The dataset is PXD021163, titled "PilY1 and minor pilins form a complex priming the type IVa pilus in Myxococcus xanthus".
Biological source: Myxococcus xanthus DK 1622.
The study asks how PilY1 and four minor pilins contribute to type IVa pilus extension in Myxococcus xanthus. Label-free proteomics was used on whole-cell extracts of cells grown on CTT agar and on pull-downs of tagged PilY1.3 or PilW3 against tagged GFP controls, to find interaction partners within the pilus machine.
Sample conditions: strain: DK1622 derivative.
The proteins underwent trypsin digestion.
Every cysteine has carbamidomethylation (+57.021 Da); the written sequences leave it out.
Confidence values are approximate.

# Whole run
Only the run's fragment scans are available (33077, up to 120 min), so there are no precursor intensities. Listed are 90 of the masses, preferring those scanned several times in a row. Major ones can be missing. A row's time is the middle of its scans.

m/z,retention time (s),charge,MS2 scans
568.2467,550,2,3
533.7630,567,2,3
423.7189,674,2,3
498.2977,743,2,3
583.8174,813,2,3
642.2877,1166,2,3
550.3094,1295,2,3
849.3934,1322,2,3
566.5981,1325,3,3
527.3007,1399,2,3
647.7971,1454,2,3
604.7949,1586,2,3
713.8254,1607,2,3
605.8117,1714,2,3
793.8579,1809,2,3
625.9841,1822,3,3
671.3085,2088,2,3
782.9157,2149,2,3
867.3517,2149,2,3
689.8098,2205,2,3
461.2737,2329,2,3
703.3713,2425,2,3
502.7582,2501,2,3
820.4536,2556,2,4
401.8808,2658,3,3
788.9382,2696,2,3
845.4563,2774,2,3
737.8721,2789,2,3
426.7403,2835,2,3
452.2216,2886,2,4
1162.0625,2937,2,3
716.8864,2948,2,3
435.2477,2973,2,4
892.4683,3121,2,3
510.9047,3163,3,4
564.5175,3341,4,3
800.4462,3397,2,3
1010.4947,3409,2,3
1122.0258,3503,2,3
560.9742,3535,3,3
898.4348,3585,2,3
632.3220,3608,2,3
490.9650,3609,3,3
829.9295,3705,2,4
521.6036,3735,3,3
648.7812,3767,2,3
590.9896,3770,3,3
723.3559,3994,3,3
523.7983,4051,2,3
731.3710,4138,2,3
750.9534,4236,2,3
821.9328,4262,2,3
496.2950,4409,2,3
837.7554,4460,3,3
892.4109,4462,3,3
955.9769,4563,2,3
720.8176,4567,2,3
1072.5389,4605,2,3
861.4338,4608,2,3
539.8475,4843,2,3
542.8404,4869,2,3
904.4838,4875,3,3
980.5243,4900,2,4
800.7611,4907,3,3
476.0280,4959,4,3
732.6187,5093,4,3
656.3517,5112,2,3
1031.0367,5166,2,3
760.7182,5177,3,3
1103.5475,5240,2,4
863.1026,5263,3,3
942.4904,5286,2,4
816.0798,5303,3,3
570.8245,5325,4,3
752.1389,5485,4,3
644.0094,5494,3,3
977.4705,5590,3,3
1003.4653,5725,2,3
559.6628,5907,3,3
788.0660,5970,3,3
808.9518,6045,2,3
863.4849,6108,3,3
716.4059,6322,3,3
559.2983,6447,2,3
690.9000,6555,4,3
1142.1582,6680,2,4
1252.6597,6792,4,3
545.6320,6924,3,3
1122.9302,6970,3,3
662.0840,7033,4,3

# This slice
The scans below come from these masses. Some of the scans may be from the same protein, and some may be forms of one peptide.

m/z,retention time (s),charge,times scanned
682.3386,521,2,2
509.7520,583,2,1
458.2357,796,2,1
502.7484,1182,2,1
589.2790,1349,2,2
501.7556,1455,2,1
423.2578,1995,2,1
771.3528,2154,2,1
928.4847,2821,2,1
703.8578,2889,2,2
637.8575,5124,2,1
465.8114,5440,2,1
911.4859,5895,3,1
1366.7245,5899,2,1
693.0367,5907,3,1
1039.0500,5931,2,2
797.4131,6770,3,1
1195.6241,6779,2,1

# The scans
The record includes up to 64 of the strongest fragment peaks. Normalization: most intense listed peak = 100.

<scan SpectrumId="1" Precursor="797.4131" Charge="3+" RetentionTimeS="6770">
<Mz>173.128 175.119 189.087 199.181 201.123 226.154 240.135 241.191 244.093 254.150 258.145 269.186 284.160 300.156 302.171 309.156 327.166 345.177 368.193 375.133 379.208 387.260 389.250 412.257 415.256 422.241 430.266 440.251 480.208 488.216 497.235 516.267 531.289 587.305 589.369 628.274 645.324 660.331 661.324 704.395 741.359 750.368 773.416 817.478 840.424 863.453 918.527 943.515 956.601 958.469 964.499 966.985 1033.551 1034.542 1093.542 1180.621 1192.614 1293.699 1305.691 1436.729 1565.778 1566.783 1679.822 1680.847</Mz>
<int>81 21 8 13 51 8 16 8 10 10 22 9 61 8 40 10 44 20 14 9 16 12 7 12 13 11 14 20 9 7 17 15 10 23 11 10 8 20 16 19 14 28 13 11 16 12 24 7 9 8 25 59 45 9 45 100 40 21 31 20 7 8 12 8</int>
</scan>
Putative IDs:
- SLGSLPGVNEMLVETLYAHGFR [very strong]
Protein: Transcription termination/antitermination protein NusA (nusA, Q1DAM8)
What each peak is: 175.12 = y1, 379.21 = y3, 516.27 = y4, 587.31 = y5, 750.37 = y6, 863.45 = y7, 964.50 = y8, 1093.54 = y9, 1192.61 = y10, 1305.69 = y11, 1436.73 = y12, 1565.78 = y13, 1679.82 = y14, 966.99 = y17(2+), 201.12 = b2, 258.15 = b3, 345.18 = b4, 958.47 = y17-17(2+), 240.14 = b3-18, 327.17 = b4-18, 440.25 = b5-18, 173.13 = a2, 244.09 = int(NE), 254.15 = int(PGV), 368.19 = int(PGVN), 375.13 = int(NEM), 488.22 = int(NEML), 497.24 = int(PGVNE), 628.27 = int(PGVNEM), 1566.78 = y13+i
Likely also present: TSLIFDTIDTVLTR/2 at m/z 797.94, with 189.09 = b2, 302.17 = b3, 389.25 = y3, 415.26 = b4, 589.37 = y5, 704.40 = y6, 817.48 = y7, 918.53 = y8, 1033.55 = y9, 1180.62 = y10, 1293.70 = y11

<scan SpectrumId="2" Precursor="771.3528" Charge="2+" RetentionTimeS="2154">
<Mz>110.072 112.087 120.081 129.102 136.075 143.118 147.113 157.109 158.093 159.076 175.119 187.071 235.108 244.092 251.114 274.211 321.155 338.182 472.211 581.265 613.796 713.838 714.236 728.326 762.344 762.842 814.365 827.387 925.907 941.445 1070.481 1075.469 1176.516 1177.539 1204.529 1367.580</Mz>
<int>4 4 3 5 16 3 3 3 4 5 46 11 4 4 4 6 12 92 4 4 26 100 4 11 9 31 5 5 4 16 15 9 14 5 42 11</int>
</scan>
Putative IDs:
- DAERENVFNEYR [very strong]
Protein: Transcription termination/antitermination protein NusA (nusA, Q1DAM8)
What each peak is: 175.12 = y1, 338.18 = y2, 581.27 = y4, 728.33 = y5, 941.45 = y7, 1070.48 = y8, 613.80 = y9(2+), 713.84 = y11(2+), 187.07 = b2, 472.21 = b4, 814.37 = b7, 1075.47 = b9, 1204.53 = b10, 1367.58 = b11, 157.11 = y1-18, 158.09 = y1-17, 321.16 = y2-17, 159.08 = a2, 1176.52 = a10, 762.34 = prec-18(2+), 762.84 = prec-17(2+), 244.09 = int(EN), 112.09 = imm(R-17), 120.08 = imm(F), 136.08 = imm(Y)

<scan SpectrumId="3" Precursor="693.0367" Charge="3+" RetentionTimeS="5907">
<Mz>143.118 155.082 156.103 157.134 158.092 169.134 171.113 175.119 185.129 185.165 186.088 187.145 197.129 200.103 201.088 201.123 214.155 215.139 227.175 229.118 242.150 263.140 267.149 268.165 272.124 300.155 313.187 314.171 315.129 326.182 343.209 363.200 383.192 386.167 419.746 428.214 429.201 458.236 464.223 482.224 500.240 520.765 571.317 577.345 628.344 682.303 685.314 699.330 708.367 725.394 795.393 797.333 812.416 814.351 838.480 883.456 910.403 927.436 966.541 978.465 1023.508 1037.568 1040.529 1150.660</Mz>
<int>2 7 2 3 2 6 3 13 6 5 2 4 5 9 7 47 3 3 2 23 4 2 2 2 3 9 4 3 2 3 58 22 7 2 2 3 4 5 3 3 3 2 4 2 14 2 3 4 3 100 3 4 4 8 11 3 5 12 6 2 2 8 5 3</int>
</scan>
Putative IDs:
- DIAEANAELLAQLPGIDPAR [very strong]
Protein: Transcription termination/antitermination protein NusA (nusA, Q1DAM8)
What each peak is: 175.12 = y1, 343.21 = y3, 458.24 = y4, 571.32 = y5, 628.34 = y6, 725.39 = y7, 363.20 = y7(2+), 838.48 = y8, 419.75 = y8(2+), 966.54 = y9, 1037.57 = y10, 1150.66 = y11, 229.12 = b2, 300.16 = b3, 429.20 = b4, 500.24 = b5, 685.31 = b7, 814.35 = b8, 927.44 = b9, 1040.53 = b10, 158.09 = y1-17, 326.18 = y3-17, 708.37 = y7-17, 482.22 = b5-18, 797.33 = b8-17, 910.40 = b9-17, 1023.51 = b10-17, 201.12 = a2, 143.12 = int(GI-28), 155.08 = int(PG), 157.13 = int(IA-28), 171.11 = int(GI), 185.13 = int(IA), 186.09 = int(AN), 200.10 = int(AQ), 201.09 = int(AE), 214.16 = int(QL-28), 227.18 = int(LL), 242.15 = int(QL), 268.17 = int(LPG), 272.12 = int(AEA), 313.19 = int(LAQ), 314.17 = int(IAE), 315.13 = int(EAN), 383.19 = int(PGID), 386.17 = int(AEAN), 428.21 = int(NAEL)

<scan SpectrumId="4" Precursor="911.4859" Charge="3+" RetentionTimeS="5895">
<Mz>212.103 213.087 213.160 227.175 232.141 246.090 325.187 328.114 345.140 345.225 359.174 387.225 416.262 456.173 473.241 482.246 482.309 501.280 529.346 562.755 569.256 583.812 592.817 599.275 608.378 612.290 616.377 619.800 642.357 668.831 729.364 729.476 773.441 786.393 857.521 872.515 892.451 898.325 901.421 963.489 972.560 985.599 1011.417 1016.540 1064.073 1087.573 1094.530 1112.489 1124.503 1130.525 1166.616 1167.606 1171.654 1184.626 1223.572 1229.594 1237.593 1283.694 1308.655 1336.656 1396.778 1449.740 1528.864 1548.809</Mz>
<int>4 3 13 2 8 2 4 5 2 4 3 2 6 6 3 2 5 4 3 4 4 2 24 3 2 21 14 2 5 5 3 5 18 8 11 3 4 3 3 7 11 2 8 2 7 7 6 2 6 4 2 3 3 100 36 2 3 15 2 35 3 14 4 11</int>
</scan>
Putative IDs:
- VIIDEANHAMELIVPDDQLSLAIGR [very strong]
Protein: Transcription termination/antitermination protein NusA (nusA, Q1DAM8)
What each peak is: 232.14 = y2, 345.23 = y3, 416.26 = y4, 529.35 = y5, 616.38 = y6, 857.52 = y8, 1087.57 = y10, 1184.63 = y11, 592.82 = y11(2+), 1283.69 = y12, 642.36 = y12(2+), 1396.78 = y13, 213.16 = b2, 892.45 = b8, 963.49 = b9, 482.25 = b9(2+), 1094.53 = b10, 1223.57 = b11, 612.29 = b11(2+), 1336.66 = b12, 668.83 = b12(2+), 1449.74 = b13, 1548.81 = b14, 1166.62 = y11-18, 1167.61 = y11-17, 583.81 = y11-18(2+), 473.24 = b9-18(2+), 1308.66 = a12, 213.09 = int(PD), 227.18 = int(II), 328.11 = int(PDD), 456.17 = int(PDDQ), 569.26 = int(PDDQL)

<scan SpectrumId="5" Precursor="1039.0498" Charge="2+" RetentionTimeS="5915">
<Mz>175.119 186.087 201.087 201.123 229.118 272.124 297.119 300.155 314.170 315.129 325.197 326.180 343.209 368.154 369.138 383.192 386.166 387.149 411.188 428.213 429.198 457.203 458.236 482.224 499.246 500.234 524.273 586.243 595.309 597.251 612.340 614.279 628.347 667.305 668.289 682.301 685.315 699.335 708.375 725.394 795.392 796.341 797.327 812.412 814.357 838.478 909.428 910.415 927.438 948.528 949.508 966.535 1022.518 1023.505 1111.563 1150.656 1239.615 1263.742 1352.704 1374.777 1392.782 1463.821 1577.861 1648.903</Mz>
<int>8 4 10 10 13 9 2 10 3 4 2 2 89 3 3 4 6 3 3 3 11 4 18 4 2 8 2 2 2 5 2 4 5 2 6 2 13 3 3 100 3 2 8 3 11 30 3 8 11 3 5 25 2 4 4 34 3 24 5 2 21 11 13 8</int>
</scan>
The same neutral mass as scan 3, in a different charge state and at about the same time. Shared peaks include that scan's y1, y3, y4, y6, y7, y8, y9 and y11.
Putative IDs:
- DIAEANAELLAQLPGIDPAR [very strong]
Protein: Transcription termination/antitermination protein NusA (nusA, Q1DAM8)
What each peak is: 175.12 = y1, 343.21 = y3, 458.24 = y4, 628.35 = y6, 725.39 = y7, 838.48 = y8, 966.54 = y9, 1150.66 = y11, 1263.74 = y12, 1392.78 = y13, 1463.82 = y14, 1577.86 = y15, 1648.90 = y16, 229.12 = b2, 300.16 = b3, 429.20 = b4, 500.23 = b5, 614.28 = b6, 685.32 = b7, 814.36 = b8, 927.44 = b9, 1111.56 = b11, 1239.62 = b12, 1352.70 = b13, 325.20 = y3-18, 326.18 = y3-17, 948.53 = y9-18, 949.51 = y9-17, 1374.78 = y13-18, 411.19 = b4-18, 482.22 = b5-18, 597.25 = b6-17, 667.31 = b7-18, 668.29 = b7-17, 796.34 = b8-18, 797.33 = b8-17, 909.43 = b9-18, 910.42 = b9-17, 1022.52 = b10-18, 1023.51 = b10-17, 201.12 = a2, 186.09 = int(AN), 201.09 = int(AE), 272.12 = int(AEA), 297.12 = int(EAN-18), 314.17 = int(IAE), 315.13 = int(EAN), 383.19 = int(PGID), 386.17 = int(AEAN), 428.21 = int(NAEL)

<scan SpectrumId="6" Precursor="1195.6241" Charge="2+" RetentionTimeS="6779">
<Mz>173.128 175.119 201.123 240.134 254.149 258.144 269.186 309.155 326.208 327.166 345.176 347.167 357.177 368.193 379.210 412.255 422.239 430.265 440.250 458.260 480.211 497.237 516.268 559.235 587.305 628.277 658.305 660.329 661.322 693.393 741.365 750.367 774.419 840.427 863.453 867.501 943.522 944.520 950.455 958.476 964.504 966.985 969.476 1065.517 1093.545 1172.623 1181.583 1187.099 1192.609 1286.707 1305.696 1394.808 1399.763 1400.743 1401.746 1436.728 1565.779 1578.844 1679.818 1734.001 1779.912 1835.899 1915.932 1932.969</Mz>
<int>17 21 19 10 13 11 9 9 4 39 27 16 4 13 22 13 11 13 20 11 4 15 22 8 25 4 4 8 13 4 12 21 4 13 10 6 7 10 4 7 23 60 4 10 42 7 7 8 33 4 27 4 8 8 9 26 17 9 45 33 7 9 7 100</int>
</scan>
The same neutral mass as scan 1, at another charge and at about the same time. Recurring here: that scan's y8, y9, y10, y11, y12, y13, y14 and y17(2+).
Putative IDs:
- SLGSLPGVNEMLVETLYAHGFR [strong]
Protein: Transcription termination/antitermination protein NusA (nusA, Q1DAM8)
What each peak is: 175.12 = y1, 379.21 = y3, 516.27 = y4, 587.31 = y5, 750.37 = y6, 863.45 = y7, 964.50 = y8, 1093.55 = y9, 1192.61 = y10, 1305.70 = y11, 1436.73 = y12, 1565.78 = y13, 1679.82 = y14, 1835.90 = y16, 1932.97 = y17, 966.99 = y17(2+), 201.12 = b2, 258.14 = b3, 345.18 = b4, 458.26 = b5, 1915.93 = y17-17, 958.48 = y17-17(2+), 240.13 = b3-18, 327.17 = b4-18, 440.25 = b5-18, 693.39 = b8-18, 1181.58 = b12-17, 173.13 = a2, 430.27 = a5, 1187.10 = prec-17(2+), 254.15 = int(PGV), 368.19 = int(PGVN), 497.24 = int(PGVNE), 628.28 = int(PGVNEM)

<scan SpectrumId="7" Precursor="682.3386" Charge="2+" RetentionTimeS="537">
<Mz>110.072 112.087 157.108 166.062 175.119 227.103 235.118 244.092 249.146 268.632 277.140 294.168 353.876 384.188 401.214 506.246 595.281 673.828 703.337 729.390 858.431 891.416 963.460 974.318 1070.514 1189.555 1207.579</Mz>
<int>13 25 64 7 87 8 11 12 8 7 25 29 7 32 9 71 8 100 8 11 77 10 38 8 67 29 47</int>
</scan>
Putative IDs:
- RHPDELSQPER [very strong]
Protein: Transcription termination/antitermination protein NusA (nusA, Q1DAM8)
What each peak is: 175.12 = y1, 401.21 = y3, 729.39 = y6, 858.43 = y7, 1070.51 = y9, 1207.58 = y10, 294.17 = b2, 506.25 = b4, 963.46 = b8, 1189.56 = b10, 595.28 = b10(2+), 157.11 = y1-18, 384.19 = y3-17, 277.14 = b2-17, 673.83 = prec-17(2+), 227.10 = int(PE), 235.12 = int(HP), 110.07 = imm(H), 112.09 = imm(R-17)

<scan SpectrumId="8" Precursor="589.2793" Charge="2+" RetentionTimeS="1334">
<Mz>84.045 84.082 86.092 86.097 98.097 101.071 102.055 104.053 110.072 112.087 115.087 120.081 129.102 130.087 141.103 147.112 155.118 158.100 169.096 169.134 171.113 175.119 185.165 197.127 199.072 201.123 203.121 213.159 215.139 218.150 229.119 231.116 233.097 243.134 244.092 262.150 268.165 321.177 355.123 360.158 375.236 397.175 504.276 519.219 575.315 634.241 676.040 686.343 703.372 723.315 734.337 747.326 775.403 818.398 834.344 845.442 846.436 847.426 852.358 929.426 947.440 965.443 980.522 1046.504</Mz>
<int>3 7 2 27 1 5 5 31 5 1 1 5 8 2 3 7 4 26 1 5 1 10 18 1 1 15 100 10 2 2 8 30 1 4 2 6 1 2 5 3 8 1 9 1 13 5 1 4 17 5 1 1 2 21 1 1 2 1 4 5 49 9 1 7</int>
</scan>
Putative IDs:
- MVEDQAELSR [very strong]
Protein: Transcription termination/antitermination protein NusA (nusA, Q1DAM8)
What each peak is: 175.12 = y1, 262.15 = y2, 375.24 = y3, 504.28 = y4, 575.32 = y5, 703.37 = y6, 818.40 = y7, 947.44 = y8, 1046.50 = y9, 231.12 = b2, 360.16 = b3, 686.34 = y6-17, 929.43 = y8-18, 203.12 = a2, 201.12 = int(LS), 215.14 = int(EL-28), 229.12 = int(VE), 243.13 = int(EL), 244.09 = int(DQ), 84.05 = imm(E-18), 86.10 = imm(L/I), 101.07 = imm(Q), 102.06 = imm(E), 104.05 = imm(M), 112.09 = imm(R-17)
Likely also present: VILEGETDSSK/2 at m/z 589.30, with 147.11 = y1, 213.16 = b2, 321.18 = y3, 723.32 = y7, 852.36 = y8, 965.44 = y9

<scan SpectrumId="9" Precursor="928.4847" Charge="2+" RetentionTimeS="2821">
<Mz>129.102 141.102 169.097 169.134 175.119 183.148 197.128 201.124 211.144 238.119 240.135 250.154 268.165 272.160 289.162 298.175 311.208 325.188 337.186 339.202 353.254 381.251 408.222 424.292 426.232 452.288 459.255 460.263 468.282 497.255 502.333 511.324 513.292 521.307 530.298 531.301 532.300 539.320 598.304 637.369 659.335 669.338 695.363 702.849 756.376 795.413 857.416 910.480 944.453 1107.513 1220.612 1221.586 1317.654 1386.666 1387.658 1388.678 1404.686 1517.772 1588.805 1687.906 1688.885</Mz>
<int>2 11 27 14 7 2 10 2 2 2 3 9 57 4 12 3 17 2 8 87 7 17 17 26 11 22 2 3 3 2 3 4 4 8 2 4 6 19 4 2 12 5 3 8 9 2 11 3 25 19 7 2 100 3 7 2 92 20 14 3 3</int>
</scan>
Putative IDs:
- APVAISPLYSTSATAHGGR [very strong]
Protein: Organic hydroperoxide resistance protein (ohr, Q1DEK0)
What each peak is: 175.12 = y1, 289.16 = y3, 497.26 = y5, 598.30 = y6, 669.34 = y7, 756.38 = y8, 857.42 = y9, 944.45 = y10, 1107.51 = y11, 1220.61 = y12, 1317.65 = y13, 659.34 = y13(2+), 1404.69 = y14, 702.85 = y14(2+), 1517.77 = y15, 1588.81 = y16, 169.10 = b2, 268.17 = b3, 339.20 = b4, 452.29 = b5, 539.32 = b6, 1386.67 = y14-18, 1387.66 = y14-17, 250.15 = b3-18, 521.31 = b6-18, 141.10 = a2, 311.21 = a4, 424.29 = a5, 511.32 = a6, 169.13 = int(PV-28), 183.15 = int(PL-28), 197.13 = int(PV), 201.12 = int(IS), 211.14 = int(PL), 272.16 = int(AIS), 298.18 = int(ISP), 381.25 = int(PVAI), 468.28 = int(PVAIS)

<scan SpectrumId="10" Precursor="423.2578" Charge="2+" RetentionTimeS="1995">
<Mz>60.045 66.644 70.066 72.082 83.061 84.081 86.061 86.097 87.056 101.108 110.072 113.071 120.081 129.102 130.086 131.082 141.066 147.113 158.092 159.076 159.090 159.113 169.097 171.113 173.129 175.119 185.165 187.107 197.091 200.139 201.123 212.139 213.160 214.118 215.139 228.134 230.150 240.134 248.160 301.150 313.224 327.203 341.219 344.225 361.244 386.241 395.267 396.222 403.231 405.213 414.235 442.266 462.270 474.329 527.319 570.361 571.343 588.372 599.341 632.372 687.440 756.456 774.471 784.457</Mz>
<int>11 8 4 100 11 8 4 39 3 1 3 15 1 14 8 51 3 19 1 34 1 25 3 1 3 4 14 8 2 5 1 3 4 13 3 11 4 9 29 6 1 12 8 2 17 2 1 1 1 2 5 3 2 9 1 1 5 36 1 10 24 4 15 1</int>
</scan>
Putative IDs:
- ASVNLLTK [very strong]
Protein: Transcription termination/antitermination protein NusA (nusA, Q1DAM8)
What each peak is: 147.11 = y1, 248.16 = y2, 361.24 = y3, 474.33 = y4, 588.37 = y5, 687.44 = y6, 344.23 = y6(2+), 774.47 = y7, 159.08 = b2, 129.10 = y1-18, 130.09 = y1-17, 570.36 = y5-18, 571.34 = y5-17, 756.46 = y7-18, 141.07 = b2-18, 240.13 = b3-18, 131.08 = a2, 230.15 = a3, 159.11 = int(SV-28), 169.10 = int(SV-18), 187.11 = int(SV), 200.14 = int(NL-28), 214.12 = int(VN), 215.14 = int(LT), 228.13 = int(NL), 301.15 = int(SVN), 327.20 = int(VNL), 341.22 = int(NLL), 414.24 = int(SVNL), 442.27 = int(NLLT), 60.05 = imm(S), 72.08 = imm(V), 84.08 = imm(K-17), 86.10 = imm(L/I), 87.06 = imm(N), 101.11 = imm(K)

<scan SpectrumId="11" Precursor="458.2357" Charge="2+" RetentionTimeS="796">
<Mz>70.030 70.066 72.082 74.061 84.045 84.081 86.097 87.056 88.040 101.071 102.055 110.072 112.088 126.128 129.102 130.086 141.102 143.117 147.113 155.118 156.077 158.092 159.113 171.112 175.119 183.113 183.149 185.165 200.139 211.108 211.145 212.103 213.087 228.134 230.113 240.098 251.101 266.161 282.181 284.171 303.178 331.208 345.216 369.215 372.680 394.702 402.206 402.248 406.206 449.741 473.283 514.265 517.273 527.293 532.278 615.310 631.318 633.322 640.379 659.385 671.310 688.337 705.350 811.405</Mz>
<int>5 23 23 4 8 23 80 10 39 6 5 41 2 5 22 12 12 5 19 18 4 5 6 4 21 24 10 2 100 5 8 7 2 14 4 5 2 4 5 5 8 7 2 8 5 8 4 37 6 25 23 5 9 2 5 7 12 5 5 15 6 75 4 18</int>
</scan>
Putative IDs:
- NLGNDAGVR [very strong]
Protein: Organic hydroperoxide resistance protein (ohr, Q1DEK0)
What each peak is: 175.12 = y1, 331.21 = y3, 402.25 = y4, 517.27 = y5, 631.32 = y6, 688.34 = y7, 228.13 = b2, 158.09 = y1-17, 671.31 = y7-17, 211.11 = b2-17, 87.06 = a1, 200.14 = a2, 143.12 = int(LG-28), 171.11 = int(LG), 72.08 = imm(V), 86.10 = imm(L/I), 88.04 = imm(D), 112.09 = imm(R-17)

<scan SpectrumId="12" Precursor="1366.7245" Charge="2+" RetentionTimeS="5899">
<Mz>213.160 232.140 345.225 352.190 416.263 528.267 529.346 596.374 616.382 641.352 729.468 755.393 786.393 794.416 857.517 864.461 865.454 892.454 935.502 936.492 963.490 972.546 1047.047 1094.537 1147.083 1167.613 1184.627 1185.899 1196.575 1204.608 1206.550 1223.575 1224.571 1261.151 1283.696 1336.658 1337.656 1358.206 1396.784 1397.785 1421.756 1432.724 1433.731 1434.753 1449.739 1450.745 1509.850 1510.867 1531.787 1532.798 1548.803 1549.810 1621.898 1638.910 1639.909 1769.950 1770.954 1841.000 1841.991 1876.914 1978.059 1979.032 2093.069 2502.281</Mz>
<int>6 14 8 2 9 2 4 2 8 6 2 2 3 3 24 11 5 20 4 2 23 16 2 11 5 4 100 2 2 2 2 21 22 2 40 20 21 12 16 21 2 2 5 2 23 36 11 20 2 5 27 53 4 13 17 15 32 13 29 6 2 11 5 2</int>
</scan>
Same neutral mass as scan 4, at another charge and at about the same time. The peaks in common include that scan's y3, y4, y5, y6, y8, y11, y12 and y13.
Putative IDs:
- VIIDEANHAMELIVPDDQLSLAIGR [very strong]
Protein: Transcription termination/antitermination protein NusA (nusA, Q1DAM8)
What each peak is: 232.14 = y2, 345.23 = y3, 416.26 = y4, 529.35 = y5, 616.38 = y6, 729.47 = y7, 857.52 = y8, 972.55 = y9, 1184.63 = y11, 1283.70 = y12, 1396.78 = y13, 1509.85 = y14, 1638.91 = y15, 1769.95 = y16, 1841.00 = y17, 1978.06 = y18, 213.16 = b2, 641.35 = b6, 755.39 = b7, 892.45 = b8, 963.49 = b9, 1094.54 = b10, 1223.58 = b11, 1336.66 = b12, 1449.74 = b13, 1548.80 = b14, 1167.61 = y11-17, 1621.90 = y15-17, 2502.28 = y23-18, 1206.55 = b11-17, 1432.72 = b13-17, 1531.79 = b14-17, 864.46 = a8, 935.50 = a9, 1421.76 = a13, 1358.21 = prec-17(2+), 1224.57 = b11+i, 1337.66 = b12+i, 1397.79 = y13+i, 1450.75 = b13+i, 1639.91 = y15+i, 1841.99 = y17+i

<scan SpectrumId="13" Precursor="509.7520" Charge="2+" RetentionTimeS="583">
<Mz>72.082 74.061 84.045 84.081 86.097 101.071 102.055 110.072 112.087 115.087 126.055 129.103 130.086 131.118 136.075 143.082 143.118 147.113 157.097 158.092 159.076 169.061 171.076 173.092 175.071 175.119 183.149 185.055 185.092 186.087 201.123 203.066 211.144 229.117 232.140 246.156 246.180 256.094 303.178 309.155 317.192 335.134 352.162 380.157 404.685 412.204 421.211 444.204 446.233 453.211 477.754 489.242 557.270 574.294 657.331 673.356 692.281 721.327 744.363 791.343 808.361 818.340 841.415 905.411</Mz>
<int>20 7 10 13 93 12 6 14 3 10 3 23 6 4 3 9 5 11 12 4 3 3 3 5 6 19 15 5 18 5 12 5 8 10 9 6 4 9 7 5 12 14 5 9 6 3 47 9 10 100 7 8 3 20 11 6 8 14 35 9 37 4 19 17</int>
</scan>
Putative IDs:
- IPSM[+15.9949]QEAAR [very strong]
Protein: Transcription termination/antitermination protein NusA (nusA, Q1DAM8)
What each peak is: 175.12 = y1, 246.16 = y2, 317.19 = y3, 446.23 = y4, 574.29 = y5, 721.33 = y6, 808.36 = y7, 404.69 = y7(2+), 905.41 = y8, 453.21 = y8(2+), 211.14 = b2, 158.09 = y1-17, 557.27 = y5-17, 657.33 = y6-64, 352.16 = y6-18(2+), 744.36 = y7-64, 841.42 = y8-64, 421.21 = y8-64(2+), 444.20 = y8-18(2+), 183.15 = a2, 477.75 = prec-64(2+), 115.09 = int(AA-28), 143.08 = int(AA), 157.10 = int(PS-28), 185.09 = int(PS), 84.05 = imm(E-18), 86.10 = imm(L/I), 101.07 = imm(Q), 102.06 = imm(E), 112.09 = imm(R-17)

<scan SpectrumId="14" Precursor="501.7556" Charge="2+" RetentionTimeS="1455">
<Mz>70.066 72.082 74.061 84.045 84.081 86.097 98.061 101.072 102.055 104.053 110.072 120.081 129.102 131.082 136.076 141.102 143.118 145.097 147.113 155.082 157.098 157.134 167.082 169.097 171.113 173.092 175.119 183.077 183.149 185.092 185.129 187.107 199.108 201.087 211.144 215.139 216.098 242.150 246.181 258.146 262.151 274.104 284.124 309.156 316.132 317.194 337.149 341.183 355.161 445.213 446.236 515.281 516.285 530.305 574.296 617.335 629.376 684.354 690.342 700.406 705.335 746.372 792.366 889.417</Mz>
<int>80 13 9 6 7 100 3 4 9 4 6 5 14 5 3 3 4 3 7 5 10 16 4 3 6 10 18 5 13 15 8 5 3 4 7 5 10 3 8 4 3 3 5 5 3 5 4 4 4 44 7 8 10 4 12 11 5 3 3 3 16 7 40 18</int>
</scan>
Against scan 13, the neutral mass is about 15.99 Da lighter. Recurring here: scan 13's b2, y1, y3, y4 and y5. Shifted by that mass, divided by the ion's charge: that scan's y6 to 705.34, y7 to 792.37, y8 to 889.42, y8(2+) to 445.21.
Putative IDs:
- IPSMQEAAR [very strong]
Protein: Transcription termination/antitermination protein NusA (nusA, Q1DAM8)
What each peak is: 175.12 = y1, 317.19 = y3, 446.24 = y4, 574.30 = y5, 705.34 = y6, 792.37 = y7, 889.42 = y8, 445.21 = y8(2+), 211.14 = b2, 183.15 = a2, 157.10 = int(PS-28), 167.08 = int(PS-18), 173.09 = int(EA-28), 183.08 = int(EA-18), 185.09 = int(PS), 201.09 = int(EA), 316.13 = int(PSM), 70.07 = imm(P), 84.05 = imm(E-18), 86.10 = imm(L/I), 101.07 = imm(Q), 102.06 = imm(E), 104.05 = imm(M)

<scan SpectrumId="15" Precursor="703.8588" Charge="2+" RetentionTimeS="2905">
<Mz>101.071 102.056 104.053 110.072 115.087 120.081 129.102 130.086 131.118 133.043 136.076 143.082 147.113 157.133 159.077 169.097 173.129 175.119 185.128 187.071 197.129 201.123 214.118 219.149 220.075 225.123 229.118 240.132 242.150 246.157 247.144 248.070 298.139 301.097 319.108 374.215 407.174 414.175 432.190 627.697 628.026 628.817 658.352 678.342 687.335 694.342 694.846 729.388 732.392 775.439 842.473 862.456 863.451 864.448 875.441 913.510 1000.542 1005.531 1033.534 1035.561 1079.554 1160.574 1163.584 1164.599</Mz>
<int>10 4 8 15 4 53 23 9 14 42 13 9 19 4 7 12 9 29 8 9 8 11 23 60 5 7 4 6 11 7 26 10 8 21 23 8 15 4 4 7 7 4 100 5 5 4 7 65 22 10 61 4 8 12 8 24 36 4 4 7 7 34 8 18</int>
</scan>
Putative IDs:
- FVCSALAPAEVSR [very strong]
Protein: Transcription termination/antitermination protein NusA (nusA, Q1DAM8)
What each peak is: 175.12 = y1, 658.35 = y6, 729.39 = y7, 842.47 = y8, 913.51 = y9, 1000.54 = y10, 1160.57 = y11, 247.14 = b2, 407.17 = b3, 219.15 = a2, 694.85 = prec-18(2+), 157.13 = int(AL-28), 159.08 = int(SA), 169.10 = int(AP), 185.13 = int(AL), 201.12 = int(EV-28), 220.08 = int(CS-28), 229.12 = int(EV), 240.13 = int(APA), 248.07 = int(CS), 298.14 = int(PAE), 301.10 = int(CSA-18), 319.11 = int(CSA), 432.19 = int(CSAL), 102.06 = imm(E), 120.08 = imm(F), 133.04 = imm(C(cam))

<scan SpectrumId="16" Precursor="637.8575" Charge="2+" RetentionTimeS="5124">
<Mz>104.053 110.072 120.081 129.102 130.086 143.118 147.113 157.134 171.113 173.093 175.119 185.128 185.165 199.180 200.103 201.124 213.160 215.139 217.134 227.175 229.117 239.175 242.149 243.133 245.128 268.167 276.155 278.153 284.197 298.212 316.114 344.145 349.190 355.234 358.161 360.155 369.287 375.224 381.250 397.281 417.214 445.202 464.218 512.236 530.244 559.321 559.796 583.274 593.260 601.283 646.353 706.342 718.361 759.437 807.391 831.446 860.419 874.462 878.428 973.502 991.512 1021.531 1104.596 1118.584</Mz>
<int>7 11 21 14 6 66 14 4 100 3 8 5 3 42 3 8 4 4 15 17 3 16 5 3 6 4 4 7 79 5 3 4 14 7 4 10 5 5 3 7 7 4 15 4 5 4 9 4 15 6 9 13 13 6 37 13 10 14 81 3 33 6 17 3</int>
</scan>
Putative IDs:
- AVLIATLEDAMK [very strong]
Protein: Transcription termination/antitermination protein NusA (nusA, Q1DAM8)
What each peak is: 147.11 = y1, 278.15 = y2, 349.19 = y3, 464.22 = y4, 593.26 = y5, 706.34 = y6, 807.39 = y7, 878.43 = y8, 991.51 = y9, 1104.60 = y10, 171.11 = b2, 284.20 = b3, 397.28 = b4, 129.10 = y1-18, 130.09 = y1-17, 860.42 = y8-18, 973.50 = y9-18, 143.12 = a2, 369.29 = a4, 157.13 = int(IA-28), 173.09 = int(AT), 185.13 = int(IA), 185.17 = int(VL-28), 199.18 = int(LI-28), 213.16 = int(VL), 215.14 = int(TL), 227.18 = int(LI), 243.13 = int(LE), 298.21 = int(LIA), 316.11 = int(EDA), 358.16 = int(LED), 104.05 = imm(M)

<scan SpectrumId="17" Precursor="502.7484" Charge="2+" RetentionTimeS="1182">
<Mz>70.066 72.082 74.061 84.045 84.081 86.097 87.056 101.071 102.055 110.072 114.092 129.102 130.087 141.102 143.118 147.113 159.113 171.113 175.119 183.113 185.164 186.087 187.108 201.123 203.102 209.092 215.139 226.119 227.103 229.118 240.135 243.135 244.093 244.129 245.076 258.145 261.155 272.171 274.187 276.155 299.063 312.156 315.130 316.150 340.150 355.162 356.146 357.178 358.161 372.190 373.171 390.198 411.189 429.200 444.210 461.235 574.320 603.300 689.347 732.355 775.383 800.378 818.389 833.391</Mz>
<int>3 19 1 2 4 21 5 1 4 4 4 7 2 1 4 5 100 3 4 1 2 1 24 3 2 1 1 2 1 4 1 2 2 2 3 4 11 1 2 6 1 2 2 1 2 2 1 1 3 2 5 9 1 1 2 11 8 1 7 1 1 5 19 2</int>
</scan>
Putative IDs:
- SVEDIANEK [very strong]
Protein: Transcription termination/antitermination protein NusA (nusA, Q1DAM8)
What each peak is: 147.11 = y1, 276.16 = y2, 390.20 = y3, 461.24 = y4, 574.32 = y5, 689.35 = y6, 818.39 = y7, 187.11 = b2, 316.15 = b3, 129.10 = y1-18, 130.09 = y1-17, 258.15 = y2-18, 372.19 = y3-18, 373.17 = y3-17, 444.21 = y4-17, 800.38 = y7-18, 159.11 = a2, 186.09 = int(AN), 201.12 = int(VE-28), 229.12 = int(VE), 244.09 = int(NE), 245.08 = int(ED), 315.13 = int(ANE), 340.15 = int(EDI-18), 358.16 = int(EDI), 429.20 = int(EDIA), 72.08 = imm(V), 84.05 = imm(E-18), 84.08 = imm(K-17), 86.10 = imm(L/I), 87.06 = imm(N), 102.06 = imm(E)

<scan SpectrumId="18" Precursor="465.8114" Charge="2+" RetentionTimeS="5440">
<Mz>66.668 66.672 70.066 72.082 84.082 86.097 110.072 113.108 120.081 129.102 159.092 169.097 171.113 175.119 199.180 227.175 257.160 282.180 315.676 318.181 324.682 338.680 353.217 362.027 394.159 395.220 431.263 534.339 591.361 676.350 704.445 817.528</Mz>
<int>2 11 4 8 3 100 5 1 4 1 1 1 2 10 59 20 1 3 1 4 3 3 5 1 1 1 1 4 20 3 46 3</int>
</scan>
Putative IDs:
- LILGFLVR [very strong]
Protein: Uncharacterized protein (MXAN_3902, Q1D5J1)
What each peak is: 175.12 = y1, 534.34 = y4, 591.36 = y5, 704.45 = y6, 817.53 = y7, 227.18 = b2, 257.16 = y2-17, 199.18 = a2, 171.11 = int(LG), 318.18 = int(LGF), 431.26 = int(ILGF), 72.08 = imm(V), 86.10 = imm(L/I), 120.08 = imm(F)

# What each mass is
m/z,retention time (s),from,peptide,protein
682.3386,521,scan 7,RHPDELSQPER,nusA
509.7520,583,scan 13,IPSM[+15.9949]QEAAR,nusA
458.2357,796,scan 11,NLGNDAGVR,ohr
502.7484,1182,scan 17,SVEDIANEK,nusA
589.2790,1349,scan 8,MVEDQAELSR,nusA
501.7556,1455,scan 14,IPSMQEAAR,nusA
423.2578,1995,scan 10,ASVNLLTK,nusA
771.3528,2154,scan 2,DAERENVFNEYR,nusA
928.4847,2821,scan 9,APVAISPLYSTSATAHGGR,ohr
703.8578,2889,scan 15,FVCSALAPAEVSR,nusA
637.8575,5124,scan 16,AVLIATLEDAMK,nusA
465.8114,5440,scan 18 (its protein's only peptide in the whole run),LILGFLVR,Uncharacterized protein (Q1D5J1) (rests on one peptide)
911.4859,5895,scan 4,VIIDEANHAMELIVPDDQLSLAIGR,nusA
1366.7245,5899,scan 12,VIIDEANHAMELIVPDDQLSLAIGR,nusA
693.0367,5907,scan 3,DIAEANAELLAQLPGIDPAR,nusA
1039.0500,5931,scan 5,DIAEANAELLAQLPGIDPAR,nusA
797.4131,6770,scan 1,SLGSLPGVNEMLVETLYAHGFR,nusA
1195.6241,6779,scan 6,SLGSLPGVNEMLVETLYAHGFR,nusA

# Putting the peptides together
- Scans 1, 2, 3, 4, 5, 6, 7, 8, 10, 12, 13, 14, 15, 16 and 17: 11 peptides of Transcription termination/antitermination protein NusA (nusA, Q1DAM8). These scans cover residues 28-39, 155-166, 234-241, 317-354, 388-409, 413-441, 444-453, 468-478 and 500-508 of its 566 residues.
- Scans 9 and 11: 2 peptides of Organic hydroperoxide resistance protein (ohr, Q1DEK0). These scans cover residues 2-20 and 77-85 of its 145 residues.